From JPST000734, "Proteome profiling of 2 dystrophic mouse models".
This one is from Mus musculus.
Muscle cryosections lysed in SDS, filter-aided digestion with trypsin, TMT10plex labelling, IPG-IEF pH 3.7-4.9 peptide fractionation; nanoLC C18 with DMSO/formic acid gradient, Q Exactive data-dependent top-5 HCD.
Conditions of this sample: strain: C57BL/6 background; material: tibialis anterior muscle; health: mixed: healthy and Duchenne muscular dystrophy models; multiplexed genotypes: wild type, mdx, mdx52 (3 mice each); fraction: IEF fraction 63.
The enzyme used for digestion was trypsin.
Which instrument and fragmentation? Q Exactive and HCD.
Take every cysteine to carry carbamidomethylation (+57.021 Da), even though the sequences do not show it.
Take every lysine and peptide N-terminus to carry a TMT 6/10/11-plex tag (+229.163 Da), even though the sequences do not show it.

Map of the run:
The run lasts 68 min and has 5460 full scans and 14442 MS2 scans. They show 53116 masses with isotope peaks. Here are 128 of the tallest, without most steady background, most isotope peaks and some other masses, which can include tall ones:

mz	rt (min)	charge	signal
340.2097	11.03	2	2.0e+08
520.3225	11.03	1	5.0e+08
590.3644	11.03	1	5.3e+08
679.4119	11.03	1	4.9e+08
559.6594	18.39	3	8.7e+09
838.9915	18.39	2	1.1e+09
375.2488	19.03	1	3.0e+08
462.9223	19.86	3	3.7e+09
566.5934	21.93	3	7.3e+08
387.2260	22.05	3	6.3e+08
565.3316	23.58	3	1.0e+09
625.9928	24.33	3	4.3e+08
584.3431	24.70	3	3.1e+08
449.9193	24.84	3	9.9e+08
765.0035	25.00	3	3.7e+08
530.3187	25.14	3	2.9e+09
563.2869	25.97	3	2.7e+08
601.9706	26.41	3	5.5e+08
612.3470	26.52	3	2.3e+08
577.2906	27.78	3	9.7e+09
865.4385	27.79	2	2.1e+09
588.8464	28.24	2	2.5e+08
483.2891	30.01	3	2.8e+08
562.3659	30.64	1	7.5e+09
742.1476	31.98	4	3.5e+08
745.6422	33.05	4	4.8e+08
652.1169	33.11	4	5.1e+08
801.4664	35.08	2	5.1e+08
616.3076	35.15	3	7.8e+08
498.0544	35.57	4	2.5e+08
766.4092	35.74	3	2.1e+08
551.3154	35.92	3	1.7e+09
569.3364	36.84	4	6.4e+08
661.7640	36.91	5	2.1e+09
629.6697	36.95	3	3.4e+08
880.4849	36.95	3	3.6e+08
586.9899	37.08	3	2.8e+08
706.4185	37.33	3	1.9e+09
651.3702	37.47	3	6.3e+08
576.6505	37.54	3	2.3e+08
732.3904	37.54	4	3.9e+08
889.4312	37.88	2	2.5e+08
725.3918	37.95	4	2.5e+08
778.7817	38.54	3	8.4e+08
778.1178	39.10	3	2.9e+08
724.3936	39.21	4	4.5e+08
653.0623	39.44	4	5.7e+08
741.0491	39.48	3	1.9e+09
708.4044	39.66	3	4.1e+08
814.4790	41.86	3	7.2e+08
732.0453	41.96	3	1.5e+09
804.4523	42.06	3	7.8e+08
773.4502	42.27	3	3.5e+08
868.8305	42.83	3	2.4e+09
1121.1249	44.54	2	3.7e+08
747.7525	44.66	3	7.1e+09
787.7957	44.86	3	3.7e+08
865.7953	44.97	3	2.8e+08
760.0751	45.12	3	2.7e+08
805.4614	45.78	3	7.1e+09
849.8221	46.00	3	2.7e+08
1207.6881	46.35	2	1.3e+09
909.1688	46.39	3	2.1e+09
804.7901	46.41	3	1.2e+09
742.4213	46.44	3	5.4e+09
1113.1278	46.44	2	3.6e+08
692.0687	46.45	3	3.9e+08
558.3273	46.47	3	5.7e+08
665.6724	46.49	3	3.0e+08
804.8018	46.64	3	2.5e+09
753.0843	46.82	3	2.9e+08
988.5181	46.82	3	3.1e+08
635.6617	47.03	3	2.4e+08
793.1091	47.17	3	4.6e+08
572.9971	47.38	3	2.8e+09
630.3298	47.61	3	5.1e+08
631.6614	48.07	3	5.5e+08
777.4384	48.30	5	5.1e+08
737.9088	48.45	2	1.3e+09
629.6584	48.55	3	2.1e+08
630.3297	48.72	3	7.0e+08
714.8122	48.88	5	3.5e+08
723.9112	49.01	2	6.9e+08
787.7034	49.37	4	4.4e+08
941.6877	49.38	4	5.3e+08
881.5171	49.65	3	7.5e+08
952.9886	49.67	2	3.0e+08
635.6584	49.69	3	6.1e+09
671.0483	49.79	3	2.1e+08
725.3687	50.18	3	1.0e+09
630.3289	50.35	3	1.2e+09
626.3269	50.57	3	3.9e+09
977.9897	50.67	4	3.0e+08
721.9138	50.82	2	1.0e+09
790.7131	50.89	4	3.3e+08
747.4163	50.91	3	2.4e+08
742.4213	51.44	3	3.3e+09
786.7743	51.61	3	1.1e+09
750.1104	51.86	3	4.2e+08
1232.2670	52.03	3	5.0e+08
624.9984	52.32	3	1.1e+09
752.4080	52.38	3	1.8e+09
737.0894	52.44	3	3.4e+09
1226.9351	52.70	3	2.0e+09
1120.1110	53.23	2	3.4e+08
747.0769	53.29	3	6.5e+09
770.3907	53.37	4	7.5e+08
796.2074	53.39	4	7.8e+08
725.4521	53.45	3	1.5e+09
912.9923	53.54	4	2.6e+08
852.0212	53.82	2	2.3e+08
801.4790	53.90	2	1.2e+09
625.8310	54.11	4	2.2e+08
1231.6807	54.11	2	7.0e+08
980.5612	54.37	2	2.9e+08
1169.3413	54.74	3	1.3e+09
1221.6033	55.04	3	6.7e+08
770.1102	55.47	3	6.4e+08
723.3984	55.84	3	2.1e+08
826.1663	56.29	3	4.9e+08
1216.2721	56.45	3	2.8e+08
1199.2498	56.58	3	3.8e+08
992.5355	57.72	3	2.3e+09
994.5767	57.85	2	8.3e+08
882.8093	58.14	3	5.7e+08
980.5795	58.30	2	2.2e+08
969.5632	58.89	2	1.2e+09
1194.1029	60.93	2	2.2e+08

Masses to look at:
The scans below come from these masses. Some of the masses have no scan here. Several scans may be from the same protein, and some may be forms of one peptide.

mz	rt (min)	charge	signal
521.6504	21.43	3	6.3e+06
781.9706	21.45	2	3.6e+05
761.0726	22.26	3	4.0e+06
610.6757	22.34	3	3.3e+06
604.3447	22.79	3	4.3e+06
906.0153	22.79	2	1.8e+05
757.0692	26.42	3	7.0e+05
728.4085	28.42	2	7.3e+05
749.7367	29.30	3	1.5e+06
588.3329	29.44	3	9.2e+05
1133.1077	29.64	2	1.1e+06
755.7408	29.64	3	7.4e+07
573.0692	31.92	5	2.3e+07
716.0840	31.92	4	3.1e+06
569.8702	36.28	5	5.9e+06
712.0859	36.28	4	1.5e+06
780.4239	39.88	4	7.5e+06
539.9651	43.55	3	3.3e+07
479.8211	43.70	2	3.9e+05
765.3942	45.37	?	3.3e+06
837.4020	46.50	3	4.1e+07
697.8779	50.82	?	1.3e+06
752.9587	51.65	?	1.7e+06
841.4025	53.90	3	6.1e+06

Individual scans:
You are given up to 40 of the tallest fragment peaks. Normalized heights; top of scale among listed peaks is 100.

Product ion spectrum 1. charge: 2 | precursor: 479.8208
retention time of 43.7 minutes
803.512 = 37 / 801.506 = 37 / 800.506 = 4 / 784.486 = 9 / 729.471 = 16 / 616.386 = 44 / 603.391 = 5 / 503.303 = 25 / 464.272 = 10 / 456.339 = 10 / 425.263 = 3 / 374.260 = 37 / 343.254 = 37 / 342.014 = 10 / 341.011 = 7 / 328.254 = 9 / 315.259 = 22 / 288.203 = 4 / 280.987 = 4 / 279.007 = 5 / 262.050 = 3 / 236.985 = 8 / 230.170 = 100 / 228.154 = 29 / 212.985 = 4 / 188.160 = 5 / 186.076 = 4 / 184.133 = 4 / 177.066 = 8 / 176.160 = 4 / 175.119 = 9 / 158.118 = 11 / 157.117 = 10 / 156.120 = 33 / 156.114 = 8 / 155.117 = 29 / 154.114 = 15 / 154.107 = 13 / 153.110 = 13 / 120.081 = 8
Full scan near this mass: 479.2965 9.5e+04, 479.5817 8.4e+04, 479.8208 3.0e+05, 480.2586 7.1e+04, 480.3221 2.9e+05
Ranked matches: none found

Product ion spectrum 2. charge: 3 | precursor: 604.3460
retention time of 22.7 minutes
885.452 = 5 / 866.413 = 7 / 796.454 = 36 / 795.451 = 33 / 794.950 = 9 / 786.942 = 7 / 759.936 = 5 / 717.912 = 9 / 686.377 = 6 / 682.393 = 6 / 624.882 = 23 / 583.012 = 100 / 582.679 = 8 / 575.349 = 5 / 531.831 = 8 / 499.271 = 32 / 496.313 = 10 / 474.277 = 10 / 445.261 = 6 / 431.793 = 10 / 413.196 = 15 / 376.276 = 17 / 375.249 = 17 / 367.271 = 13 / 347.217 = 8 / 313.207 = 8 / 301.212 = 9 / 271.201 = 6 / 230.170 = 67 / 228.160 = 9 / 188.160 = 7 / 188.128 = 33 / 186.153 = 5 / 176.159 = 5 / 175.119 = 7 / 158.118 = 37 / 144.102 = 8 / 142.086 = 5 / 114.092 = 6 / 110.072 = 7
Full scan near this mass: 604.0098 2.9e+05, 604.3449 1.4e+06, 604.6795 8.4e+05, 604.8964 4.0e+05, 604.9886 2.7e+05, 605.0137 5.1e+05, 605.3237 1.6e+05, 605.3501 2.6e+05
Ranked matches: {"M(+15.99)ADVSAEEKK": 0.99}
Peak labels:
583.012  precursor-CH4SO^3
230.170  cleaved tag
499.271  b3-CH4SO
624.882  y7^2
376.276  y1
367.271  y2^2
431.793  y3^2
496.313  y4^2
717.912  y9^2
531.831  y5^2
682.393  y8^2
885.452  b7-CH4SO
575.349  y6^2

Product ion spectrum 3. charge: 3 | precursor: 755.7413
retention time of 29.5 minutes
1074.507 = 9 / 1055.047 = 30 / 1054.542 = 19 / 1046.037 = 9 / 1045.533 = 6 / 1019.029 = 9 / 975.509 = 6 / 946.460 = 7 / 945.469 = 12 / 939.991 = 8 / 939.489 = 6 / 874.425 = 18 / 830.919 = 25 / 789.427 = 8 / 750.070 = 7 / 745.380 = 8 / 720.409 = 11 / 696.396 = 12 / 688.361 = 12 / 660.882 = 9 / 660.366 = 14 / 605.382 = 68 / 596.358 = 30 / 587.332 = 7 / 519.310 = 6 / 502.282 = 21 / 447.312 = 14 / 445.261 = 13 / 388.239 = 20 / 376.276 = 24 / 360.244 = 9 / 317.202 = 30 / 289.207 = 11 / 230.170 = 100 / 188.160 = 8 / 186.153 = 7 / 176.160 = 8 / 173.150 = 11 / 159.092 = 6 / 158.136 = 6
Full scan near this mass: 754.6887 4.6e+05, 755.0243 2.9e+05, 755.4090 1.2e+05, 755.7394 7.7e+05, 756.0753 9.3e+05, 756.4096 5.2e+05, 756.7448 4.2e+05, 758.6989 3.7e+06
Ranked matches: {"SAGGWGEAEGGKDGTAK": 0.99}
Peak labels:
230.170  cleaved tag
605.382  y4
596.358  y8^2
317.202  b1
830.919  b13^2
376.276  y1
502.282  b4
388.239  b2
874.425  b7
447.312  y2
660.366  a5
445.261  b3
696.396  y10^2
688.361  b5
945.469  b8
720.409  y5
289.207  a1
1074.507  b9
660.882  y9^2
360.244  a2
789.427  y12^2
939.991  y15^2 13C
745.380  b6
750.070  precursor-NH3^3
587.332  internal GGKD
939.489  y15^2
159.092  imm(W)

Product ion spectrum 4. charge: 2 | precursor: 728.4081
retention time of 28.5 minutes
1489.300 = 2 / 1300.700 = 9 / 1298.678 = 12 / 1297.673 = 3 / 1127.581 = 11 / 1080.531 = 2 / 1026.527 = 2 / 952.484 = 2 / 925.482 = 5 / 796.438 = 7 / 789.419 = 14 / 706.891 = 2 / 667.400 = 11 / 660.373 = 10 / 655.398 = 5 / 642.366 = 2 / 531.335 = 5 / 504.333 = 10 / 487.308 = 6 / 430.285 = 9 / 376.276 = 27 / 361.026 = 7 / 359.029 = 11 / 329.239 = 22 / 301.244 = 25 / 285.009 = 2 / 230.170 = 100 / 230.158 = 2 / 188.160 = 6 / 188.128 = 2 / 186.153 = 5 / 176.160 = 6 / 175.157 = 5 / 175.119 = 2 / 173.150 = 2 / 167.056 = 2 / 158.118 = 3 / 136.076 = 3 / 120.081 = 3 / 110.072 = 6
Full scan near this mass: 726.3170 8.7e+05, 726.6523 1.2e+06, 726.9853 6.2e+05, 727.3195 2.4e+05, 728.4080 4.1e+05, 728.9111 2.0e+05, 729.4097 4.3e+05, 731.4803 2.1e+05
Ranked matches: {"VTTEEYQK": 0.99}
Peak labels:
230.170  cleaved tag
376.276  y1
301.244  a1
329.239  b1
789.419  b5
667.400  y3
1127.581  y7
660.373  b4
504.333  y2
430.285  b2
796.438  y4
487.308  y2-NH3
531.335  b3
925.482  y5
136.076  imm(Y)
1080.531  b7
1026.527  y6
642.366  b4-H2O
952.484  b6

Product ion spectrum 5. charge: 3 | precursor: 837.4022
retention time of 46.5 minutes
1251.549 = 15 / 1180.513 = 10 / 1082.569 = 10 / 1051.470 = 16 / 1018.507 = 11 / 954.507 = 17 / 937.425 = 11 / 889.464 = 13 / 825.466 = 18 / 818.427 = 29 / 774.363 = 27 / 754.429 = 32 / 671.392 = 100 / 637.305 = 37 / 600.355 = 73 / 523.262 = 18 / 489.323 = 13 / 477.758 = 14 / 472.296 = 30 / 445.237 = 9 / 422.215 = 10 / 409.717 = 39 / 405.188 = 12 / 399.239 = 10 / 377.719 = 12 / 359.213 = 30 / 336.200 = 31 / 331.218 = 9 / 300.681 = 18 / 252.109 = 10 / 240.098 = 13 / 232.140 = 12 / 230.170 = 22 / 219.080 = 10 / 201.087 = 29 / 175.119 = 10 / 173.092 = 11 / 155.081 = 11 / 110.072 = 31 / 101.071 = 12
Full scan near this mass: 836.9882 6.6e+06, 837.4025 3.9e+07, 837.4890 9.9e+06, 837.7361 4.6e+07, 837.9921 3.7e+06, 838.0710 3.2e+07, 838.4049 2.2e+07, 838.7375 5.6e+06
Ranked matches: {"ELQAM(+15.99)AEQLAENYHNTW(+3.99)GR": 0.90}
Peak labels:
671.392  b4
600.355  b3
637.305  y5
754.429  b5-CH4SO
110.072  imm(H)
472.296  b2
359.213  b1
201.087  internal AE
818.427  b5
774.363  y6
230.170  cleaved tag
825.466  b6-CH4SO
523.262  y4
954.507  b7-CH4SO
1051.470  y8
1251.549  y10
889.464  b6
405.188  y3-NH3
232.140  y2
101.071  imm(Q)
1018.507  b7
937.425  y7
173.092  internal AE-CO
219.080  internal AM(+15.99)
175.119  y1
422.215  y3
1082.569  b8-CH4SO
252.109  internal HN
1180.513  y9
331.218  a1

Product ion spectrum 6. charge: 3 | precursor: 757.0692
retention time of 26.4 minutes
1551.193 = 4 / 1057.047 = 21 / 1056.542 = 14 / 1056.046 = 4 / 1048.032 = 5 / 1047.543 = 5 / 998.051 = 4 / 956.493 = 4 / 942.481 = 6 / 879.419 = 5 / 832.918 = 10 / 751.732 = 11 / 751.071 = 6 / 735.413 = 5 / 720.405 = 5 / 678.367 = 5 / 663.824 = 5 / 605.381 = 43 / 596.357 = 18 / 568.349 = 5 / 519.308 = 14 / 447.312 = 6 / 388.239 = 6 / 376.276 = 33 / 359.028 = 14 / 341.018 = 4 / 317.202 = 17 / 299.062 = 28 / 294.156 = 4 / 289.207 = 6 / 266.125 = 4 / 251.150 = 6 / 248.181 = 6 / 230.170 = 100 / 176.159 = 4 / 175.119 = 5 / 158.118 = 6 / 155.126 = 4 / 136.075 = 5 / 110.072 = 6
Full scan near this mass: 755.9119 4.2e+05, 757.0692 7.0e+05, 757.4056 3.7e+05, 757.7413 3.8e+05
Ranked matches: {"SAGGW(+3.99)GEAEGGKDGTAK": 0.35}
Peak labels:
230.170  cleaved tag
605.381  y4
376.276  y1
596.357  y8^2
317.202  b1
832.918  b13^2
388.239  b2
447.312  y2
751.071  precursor-H2O^3
289.207  a1
720.405  y5

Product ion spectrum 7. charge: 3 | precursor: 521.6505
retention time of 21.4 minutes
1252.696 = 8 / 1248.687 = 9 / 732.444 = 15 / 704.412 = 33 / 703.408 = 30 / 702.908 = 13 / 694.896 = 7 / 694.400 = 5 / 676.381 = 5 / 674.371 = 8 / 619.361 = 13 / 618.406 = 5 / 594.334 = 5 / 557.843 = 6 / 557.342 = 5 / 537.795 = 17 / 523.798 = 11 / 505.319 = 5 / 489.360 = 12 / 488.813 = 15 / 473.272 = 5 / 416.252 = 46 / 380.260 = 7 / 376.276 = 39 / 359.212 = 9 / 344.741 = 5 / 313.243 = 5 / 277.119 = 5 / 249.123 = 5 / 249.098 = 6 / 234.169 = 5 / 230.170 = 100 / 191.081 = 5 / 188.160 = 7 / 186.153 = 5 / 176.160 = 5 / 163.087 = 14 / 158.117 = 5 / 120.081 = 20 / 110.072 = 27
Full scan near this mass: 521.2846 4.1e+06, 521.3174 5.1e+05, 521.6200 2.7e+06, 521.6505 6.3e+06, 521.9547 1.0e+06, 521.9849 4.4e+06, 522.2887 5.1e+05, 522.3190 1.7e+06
Ranked matches: {"EKDNEIK": 0.99}
Peak labels:
230.170  cleaved tag
416.252  b3^2
376.276  y1
537.795  b5^2
732.444  y4
489.360  y2
359.212  b1
618.406  y3
594.334  b6^2
473.272  b4^2

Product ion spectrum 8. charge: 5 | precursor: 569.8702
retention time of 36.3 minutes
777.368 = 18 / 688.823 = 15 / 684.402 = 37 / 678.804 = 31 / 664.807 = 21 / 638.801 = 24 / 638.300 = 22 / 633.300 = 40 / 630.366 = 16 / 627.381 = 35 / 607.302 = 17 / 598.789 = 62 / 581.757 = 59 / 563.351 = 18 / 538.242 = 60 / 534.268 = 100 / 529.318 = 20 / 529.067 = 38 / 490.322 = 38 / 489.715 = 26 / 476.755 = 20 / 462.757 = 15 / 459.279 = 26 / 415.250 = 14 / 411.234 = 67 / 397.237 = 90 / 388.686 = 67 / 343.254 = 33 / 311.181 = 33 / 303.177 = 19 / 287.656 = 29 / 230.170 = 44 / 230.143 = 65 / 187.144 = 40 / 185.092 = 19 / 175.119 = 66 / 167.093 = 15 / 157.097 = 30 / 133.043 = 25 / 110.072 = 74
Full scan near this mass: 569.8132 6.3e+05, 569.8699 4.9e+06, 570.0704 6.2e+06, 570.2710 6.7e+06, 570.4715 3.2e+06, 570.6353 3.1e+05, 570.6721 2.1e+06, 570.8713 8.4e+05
Ranked matches: {"LFHGHMDECLTISPSDSDDQRR": 0.99}
Peak labels:
534.268  b7^2
110.072  imm(H)
411.234  b5^2
388.686  y6^2
175.119  y1
230.143  y3^2
598.789  b8^2
538.242  y9^2
581.757  y10^2
230.170  cleaved tag
490.322  b2
684.402  b4
627.381  b3
343.254  b1
678.804  b9^2
157.097  internal SP-CO
287.656  y4^2
489.715  y8^2
459.279  y3
133.043  imm(C(cam))
638.801  y11^2 13C
638.300  y11^2
476.755  b6^2
185.092  internal SP
688.823  y12^2

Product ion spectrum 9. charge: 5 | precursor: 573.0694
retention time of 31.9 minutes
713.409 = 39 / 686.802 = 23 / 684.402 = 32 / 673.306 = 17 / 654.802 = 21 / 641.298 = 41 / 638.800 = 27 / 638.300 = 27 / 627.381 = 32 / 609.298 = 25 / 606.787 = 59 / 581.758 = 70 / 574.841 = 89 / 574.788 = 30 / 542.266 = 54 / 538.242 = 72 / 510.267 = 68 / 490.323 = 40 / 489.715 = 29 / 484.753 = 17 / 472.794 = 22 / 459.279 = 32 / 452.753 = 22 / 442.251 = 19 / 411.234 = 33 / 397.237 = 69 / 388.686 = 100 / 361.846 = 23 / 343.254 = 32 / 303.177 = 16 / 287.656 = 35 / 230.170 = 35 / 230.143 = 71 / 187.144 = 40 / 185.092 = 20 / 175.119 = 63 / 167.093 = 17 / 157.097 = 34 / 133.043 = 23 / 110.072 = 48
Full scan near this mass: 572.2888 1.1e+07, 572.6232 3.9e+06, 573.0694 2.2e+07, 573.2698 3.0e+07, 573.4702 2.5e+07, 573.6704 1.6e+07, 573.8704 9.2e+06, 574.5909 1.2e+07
Compared with scan 8, this peptide measures about 16.00 Da heavier. Shared peaks include that scan's y3, y3^2, y4^2, y6^2, y8^2, y9^2, y10^2 and y11^2. Moved by the same mass, divided by the ion's charge: scan 8's b6^2 to 484.753, b7^2 to 542.266, b8^2 to 606.787, b9^2 to 686.802.
Ranked matches: {"LFHGHM(+15.99)DECLTISPSDSDDQRR": 0.99}
Peak labels:
388.686  y6^2
538.242  y9^2
230.143  y3^2
581.758  y10^2
175.119  y1
606.787  b8^2
542.266  b7^2
110.072  imm(H)
490.323  b2
287.656  y4^2
230.170  cleaved tag
157.097  internal SP-CO
411.234  b5^2
627.381  b3
684.402  b4
459.279  y3
343.254  b1
489.715  y8^2
638.800  y11^2 13C
638.300  y11^2
686.802  b9^2
133.043  imm(C(cam))
361.846  b7^3
185.092  internal SP
442.251  y3-NH3
484.753  b6^2

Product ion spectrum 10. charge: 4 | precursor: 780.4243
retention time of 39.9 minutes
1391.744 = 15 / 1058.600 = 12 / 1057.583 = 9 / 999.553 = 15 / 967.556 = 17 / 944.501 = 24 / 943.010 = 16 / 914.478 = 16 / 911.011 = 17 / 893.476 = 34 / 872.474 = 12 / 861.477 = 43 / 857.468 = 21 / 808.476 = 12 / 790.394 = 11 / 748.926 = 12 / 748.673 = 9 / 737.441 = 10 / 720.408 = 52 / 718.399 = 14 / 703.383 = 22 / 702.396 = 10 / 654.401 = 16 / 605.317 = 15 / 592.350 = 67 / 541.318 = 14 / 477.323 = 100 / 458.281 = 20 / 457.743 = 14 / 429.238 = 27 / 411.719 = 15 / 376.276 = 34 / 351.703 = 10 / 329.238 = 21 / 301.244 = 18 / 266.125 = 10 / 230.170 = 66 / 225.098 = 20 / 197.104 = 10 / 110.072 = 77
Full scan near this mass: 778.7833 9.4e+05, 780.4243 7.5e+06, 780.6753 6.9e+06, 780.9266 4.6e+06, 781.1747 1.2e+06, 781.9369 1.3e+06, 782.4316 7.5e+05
Ranked matches: {"VEM(+15.99)LM(+15.99)APSKEQDVLLSHQDTK": 0.99}
Peak labels:
477.323  y2
110.072  imm(H)
592.350  y3
230.170  cleaved tag
720.408  y4
376.276  y1
429.238  y5^2
944.501  y6
703.383  y4-NH3
857.468  y5
329.238  b1
225.098  internal SH
458.281  b2
301.244  a1
654.401  b4-CH4SO
914.478  internal PSKEQD
605.317  b3
541.318  b3-CH4SO
718.399  b4
872.474  b6-CH4SO
702.396  y4-H2O
266.125  internal HQ
197.104  internal SH-CO
351.703  y4-H2O^2
1057.583  y7

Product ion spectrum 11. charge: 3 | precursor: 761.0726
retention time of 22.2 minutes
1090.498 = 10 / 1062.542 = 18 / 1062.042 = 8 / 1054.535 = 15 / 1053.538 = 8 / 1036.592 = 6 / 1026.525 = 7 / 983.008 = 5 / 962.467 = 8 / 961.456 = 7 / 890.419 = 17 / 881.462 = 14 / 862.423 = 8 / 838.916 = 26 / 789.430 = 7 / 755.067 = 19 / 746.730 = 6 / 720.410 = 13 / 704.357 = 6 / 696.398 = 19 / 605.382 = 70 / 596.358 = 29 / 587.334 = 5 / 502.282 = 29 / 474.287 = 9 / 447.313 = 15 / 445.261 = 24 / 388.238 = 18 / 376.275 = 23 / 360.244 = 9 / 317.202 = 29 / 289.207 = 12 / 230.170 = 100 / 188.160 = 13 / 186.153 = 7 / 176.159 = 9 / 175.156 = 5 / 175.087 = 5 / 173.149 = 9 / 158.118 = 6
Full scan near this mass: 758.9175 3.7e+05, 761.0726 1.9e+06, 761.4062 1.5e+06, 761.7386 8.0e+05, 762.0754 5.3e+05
Relative to scan 3, this peptide measures about 15.99 Da heavier. The peaks in common include scan 3's b4, y1, y2, y4, y5, y8^2, y10^2 and y12^2. Shifted by that mass, divided by the ion's charge: that scan's b5 to 704.357, b7 to 890.419, b8 to 961.456, b9 to 1090.498, b13^2 to 838.916.
Ranked matches: {"SAGGW(+15.99)GEAEGGKDGTAK": 0.90}
Peak labels:
230.170  cleaved tag
605.382  y4
502.282  b4
317.202  b1
596.358  y8^2
838.916  b13^2
445.261  b3
376.275  y1
755.067  precursor-H2O^3
696.398  y10^2
388.238  b2
890.419  b7
447.313  y2
881.462  y13-H2O^2
720.410  y5
289.207  a1
1090.498  b9
360.244  a2
474.287  a4
862.423  a7
961.456  b8
789.430  y12^2
704.357  b5
587.334  internal GGKD
983.008  y16^2

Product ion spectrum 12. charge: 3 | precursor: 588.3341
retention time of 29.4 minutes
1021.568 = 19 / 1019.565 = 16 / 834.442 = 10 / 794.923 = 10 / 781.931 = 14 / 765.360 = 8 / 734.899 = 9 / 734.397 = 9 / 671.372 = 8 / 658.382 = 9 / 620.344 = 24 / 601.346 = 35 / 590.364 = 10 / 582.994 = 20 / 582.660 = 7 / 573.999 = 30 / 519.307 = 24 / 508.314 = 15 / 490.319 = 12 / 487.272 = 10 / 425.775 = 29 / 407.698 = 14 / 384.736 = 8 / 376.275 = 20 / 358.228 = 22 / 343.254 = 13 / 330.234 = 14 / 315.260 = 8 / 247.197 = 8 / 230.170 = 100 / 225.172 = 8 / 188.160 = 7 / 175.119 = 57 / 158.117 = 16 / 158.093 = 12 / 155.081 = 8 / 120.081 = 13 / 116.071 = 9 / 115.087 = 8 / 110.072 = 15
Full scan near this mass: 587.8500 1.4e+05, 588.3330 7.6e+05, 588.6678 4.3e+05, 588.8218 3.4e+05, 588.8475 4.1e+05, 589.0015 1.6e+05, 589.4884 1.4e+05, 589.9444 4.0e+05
Ranked matches: {"QLEEKDRVMR selected as M+1": 0.30, "Q(+0.98)LEEKDRVMR": 0.05}
A deamidated peptide is hard to tell from a heavier isotope of the unmodified one.
Peak labels (best match):
230.170  cleaved tag
175.119  y1
601.346  b6^2
358.228  b1
508.314  y6-H2O^2
330.234  a1
158.093  y1-NH3

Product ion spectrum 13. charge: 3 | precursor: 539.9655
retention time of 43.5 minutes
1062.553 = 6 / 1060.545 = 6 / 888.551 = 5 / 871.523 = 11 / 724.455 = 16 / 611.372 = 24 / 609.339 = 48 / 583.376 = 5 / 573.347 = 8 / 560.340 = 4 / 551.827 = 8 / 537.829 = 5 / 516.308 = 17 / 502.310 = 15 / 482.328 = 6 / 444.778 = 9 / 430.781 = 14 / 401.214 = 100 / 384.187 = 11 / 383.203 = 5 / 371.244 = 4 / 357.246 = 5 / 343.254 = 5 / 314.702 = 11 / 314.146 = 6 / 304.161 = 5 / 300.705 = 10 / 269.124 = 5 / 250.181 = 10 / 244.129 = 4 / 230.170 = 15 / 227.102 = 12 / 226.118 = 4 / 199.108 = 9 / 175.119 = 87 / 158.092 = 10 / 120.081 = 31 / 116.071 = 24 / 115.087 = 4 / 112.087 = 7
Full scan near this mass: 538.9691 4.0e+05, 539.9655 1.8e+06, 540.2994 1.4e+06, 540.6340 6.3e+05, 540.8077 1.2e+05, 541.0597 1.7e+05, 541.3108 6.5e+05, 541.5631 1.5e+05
Ranked matches: {"LRELFE(+14.02)ADPER": 0.90}
Peak labels:
401.214  y3
175.119  y1
609.339  b8^2
120.081  imm(F)
611.372  b3-NH3
516.308  b6^2
724.455  b4-NH3
230.170  cleaved tag
227.102  internal PE
314.702  b3^2
871.523  b5-NH3
384.187  y3-NH3
158.092  y1-NH3
250.181  b2^2
444.778  b5^2
199.108  internal PE-CO
551.827  b7^2
112.087  imm(R-NH3)
482.328  b2-NH3
304.161  y2
383.203  y3-H2O
888.551  b5
343.254  b1
371.244  b4^2

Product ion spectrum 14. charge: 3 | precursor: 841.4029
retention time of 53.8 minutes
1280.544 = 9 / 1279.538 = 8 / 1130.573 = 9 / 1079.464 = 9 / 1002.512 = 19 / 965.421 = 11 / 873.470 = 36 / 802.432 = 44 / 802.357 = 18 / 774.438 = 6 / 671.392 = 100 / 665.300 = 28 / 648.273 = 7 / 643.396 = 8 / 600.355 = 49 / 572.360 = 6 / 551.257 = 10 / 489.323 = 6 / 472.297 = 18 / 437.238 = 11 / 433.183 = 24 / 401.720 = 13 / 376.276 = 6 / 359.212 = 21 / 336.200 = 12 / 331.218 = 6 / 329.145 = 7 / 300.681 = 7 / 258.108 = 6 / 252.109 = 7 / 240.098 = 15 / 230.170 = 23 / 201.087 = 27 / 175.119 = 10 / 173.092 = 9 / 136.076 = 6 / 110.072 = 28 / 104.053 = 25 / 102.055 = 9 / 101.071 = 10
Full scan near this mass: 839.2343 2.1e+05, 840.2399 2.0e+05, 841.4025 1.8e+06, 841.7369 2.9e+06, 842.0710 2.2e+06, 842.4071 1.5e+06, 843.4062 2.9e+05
Compared with scan 5, the neutral mass is about 12.00 Da heavier. Shared peaks include scan 5's b1, b2, b3, b4 and y1.
Ranked matches: {"ELQAMAEQLAENYHNTW(+31.99)GR": 0.85}
Peak labels:
671.392  b4
600.355  b3
802.432  b5
873.470  b6
665.300  y5
110.072  imm(H)
201.087  internal AE
104.053  imm(M)
433.183  y3-NH3
230.170  cleaved tag
359.212  b1
1002.512  b7
802.357  y6
472.297  b2
240.098  internal EQ-H2O
965.421  y7
175.119  y1
551.257  y4
101.071  imm(Q)
102.055  imm(E)
1280.544  y10 13C
1130.573  b8
1079.464  y8
173.092  internal AE-CO
643.396  a4
1279.538  y10
252.109  internal HN
648.273  y5-NH3
329.145  internal AEQ
331.218  a1
258.108  internal EQ
136.076  imm(Y)
774.438  a5
572.360  a3

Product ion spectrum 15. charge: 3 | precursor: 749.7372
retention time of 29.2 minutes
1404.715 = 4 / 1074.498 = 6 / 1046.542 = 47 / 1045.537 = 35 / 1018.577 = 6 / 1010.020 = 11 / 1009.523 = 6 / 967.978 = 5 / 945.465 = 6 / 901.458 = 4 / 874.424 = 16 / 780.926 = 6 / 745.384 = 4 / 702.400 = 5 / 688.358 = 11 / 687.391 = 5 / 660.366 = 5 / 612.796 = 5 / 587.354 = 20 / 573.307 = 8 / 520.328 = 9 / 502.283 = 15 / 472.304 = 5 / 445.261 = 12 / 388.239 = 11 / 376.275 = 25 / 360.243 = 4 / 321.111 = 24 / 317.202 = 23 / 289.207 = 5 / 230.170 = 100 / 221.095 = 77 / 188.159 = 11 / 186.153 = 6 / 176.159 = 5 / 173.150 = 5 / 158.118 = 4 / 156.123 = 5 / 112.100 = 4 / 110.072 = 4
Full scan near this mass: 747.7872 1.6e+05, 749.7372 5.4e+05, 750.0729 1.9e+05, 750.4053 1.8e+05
Compared with scan 3, the neutral mass is about 18.01 Da lighter. The peaks in common include scan 3's b3, b4, b5, b6, b7, b8, b9 and y1. Shifted by that mass, divided by the ion's charge: that scan's y5 to 702.400, y8^2 to 587.354, y10^2 to 687.391.
Ranked matches: {"SAGGWGEAEGGKD(-18.01)GTAK": 0.65, "SAGGWGEAEGGKDGT(-18.01)AK": 0.20}
Positional isomers that this scan does not fully resolve.
Peak labels (best match):
230.170  cleaved tag
376.275  y1
317.202  b1
587.354  y8^2
874.424  b7
502.283  b4
445.261  b3
388.239  b2
688.358  b5
945.465  b8
1074.498  b9
687.391  y10^2
702.400  y5
289.207  a1
472.304  internal GGK
660.366  a5
745.384  b6
360.243  a2

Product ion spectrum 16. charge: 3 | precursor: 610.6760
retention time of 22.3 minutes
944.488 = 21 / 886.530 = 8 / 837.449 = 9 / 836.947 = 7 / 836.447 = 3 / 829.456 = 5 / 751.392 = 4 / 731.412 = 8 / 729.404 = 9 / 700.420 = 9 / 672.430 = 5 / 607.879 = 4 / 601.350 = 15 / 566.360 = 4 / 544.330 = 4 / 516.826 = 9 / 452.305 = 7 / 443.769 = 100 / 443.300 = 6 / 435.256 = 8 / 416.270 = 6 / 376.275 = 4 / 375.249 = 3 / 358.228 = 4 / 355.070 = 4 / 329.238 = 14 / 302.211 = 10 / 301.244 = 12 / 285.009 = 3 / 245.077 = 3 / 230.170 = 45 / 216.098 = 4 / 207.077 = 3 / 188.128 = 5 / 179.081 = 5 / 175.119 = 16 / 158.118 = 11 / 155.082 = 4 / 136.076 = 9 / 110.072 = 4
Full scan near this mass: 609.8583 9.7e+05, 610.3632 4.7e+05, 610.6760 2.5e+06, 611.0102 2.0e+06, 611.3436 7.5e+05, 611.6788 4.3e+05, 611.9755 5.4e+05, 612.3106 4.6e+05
Ranked matches: {"VSQGVEDGPEAKR": 0.99}
Peak labels:
443.769  y6^2
230.170  cleaved tag
944.488  b7
175.119  y1
601.350  b4
329.238  b1
301.244  a1
302.211  y3^2
700.420  b5
435.256  y6-NH3^2
886.530  y6
416.270  b2
829.456  b6
544.330  b3
216.098  internal SQ
751.392  y12^2
155.082  internal GP
245.077  internal ED

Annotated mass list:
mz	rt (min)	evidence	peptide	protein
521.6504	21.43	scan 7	EKDNEIK	Ktn1
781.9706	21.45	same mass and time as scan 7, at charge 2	EKDNEIK	Ktn1
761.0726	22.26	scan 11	SAGGW(+15.99)GEAEGGKDGTAK	Ryr1
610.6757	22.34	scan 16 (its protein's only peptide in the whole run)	VSQGVEDGPEAKR	Sae1 (rests on one peptide)
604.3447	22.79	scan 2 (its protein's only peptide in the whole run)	M(+15.99)ADVSAEEKK	Ubac1 (rests on one peptide)
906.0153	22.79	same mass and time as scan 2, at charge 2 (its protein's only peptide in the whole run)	M(+15.99)ADVSAEEKK	Ubac1 (rests on one peptide)
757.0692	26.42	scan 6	SAGGW(+3.99)GEAEGGKDGTAK (only a guess)	Ryr1, if the peptide is right
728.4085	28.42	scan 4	VTTEEYQK	Chchd3
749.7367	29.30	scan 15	SAGGWGEAEGGKD(-18.01)GTAK (site uncertain)	Ryr1
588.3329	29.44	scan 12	QLEEKDRVMR selected as M+1 (only a guess)	Chchd3, if the peptide is right
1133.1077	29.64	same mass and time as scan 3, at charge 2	SAGGWGEAEGGKDGTAK	Ryr1
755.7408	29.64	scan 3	SAGGWGEAEGGKDGTAK	Ryr1
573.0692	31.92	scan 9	LFHGHM(+15.99)DECLTISPSDSDDQRR	Ryr1
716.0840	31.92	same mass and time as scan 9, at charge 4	LFHGHM(+15.99)DECLTISPSDSDDQRR	Ryr1
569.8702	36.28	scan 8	LFHGHMDECLTISPSDSDDQRR	Ryr1
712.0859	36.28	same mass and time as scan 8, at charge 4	LFHGHMDECLTISPSDSDDQRR	Ryr1
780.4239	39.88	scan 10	VEM(+15.99)LM(+15.99)APSKEQDVLLSHQDTK	Ktn1
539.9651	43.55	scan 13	LRELFE(+14.02)ADPER	Gpi
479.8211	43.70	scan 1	unassigned	-
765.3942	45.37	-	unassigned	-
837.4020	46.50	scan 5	ELQAM(+15.99)AEQLAENYHNTW(+3.99)GR	Ryr1
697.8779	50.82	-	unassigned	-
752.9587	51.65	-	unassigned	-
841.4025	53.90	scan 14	ELQAMAEQLAENYHNTW(+31.99)GR	Ryr1

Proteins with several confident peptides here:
- Scans 3, 5, 8, 9, 11, 14 and 15: 3 peptides of Ryanodine receptor 1 (Ryr1, E9PZQ0). These scans cover residues 223-244, 1339-1355 and 2871-2889 of its 5035 residues. Scan 6 may belong here too.
- Scans 7 and 10: 2 peptides of Kinectin (Ktn1, Q61595). These scans cover residues 183-203 and 917-923 of its 1327 residues.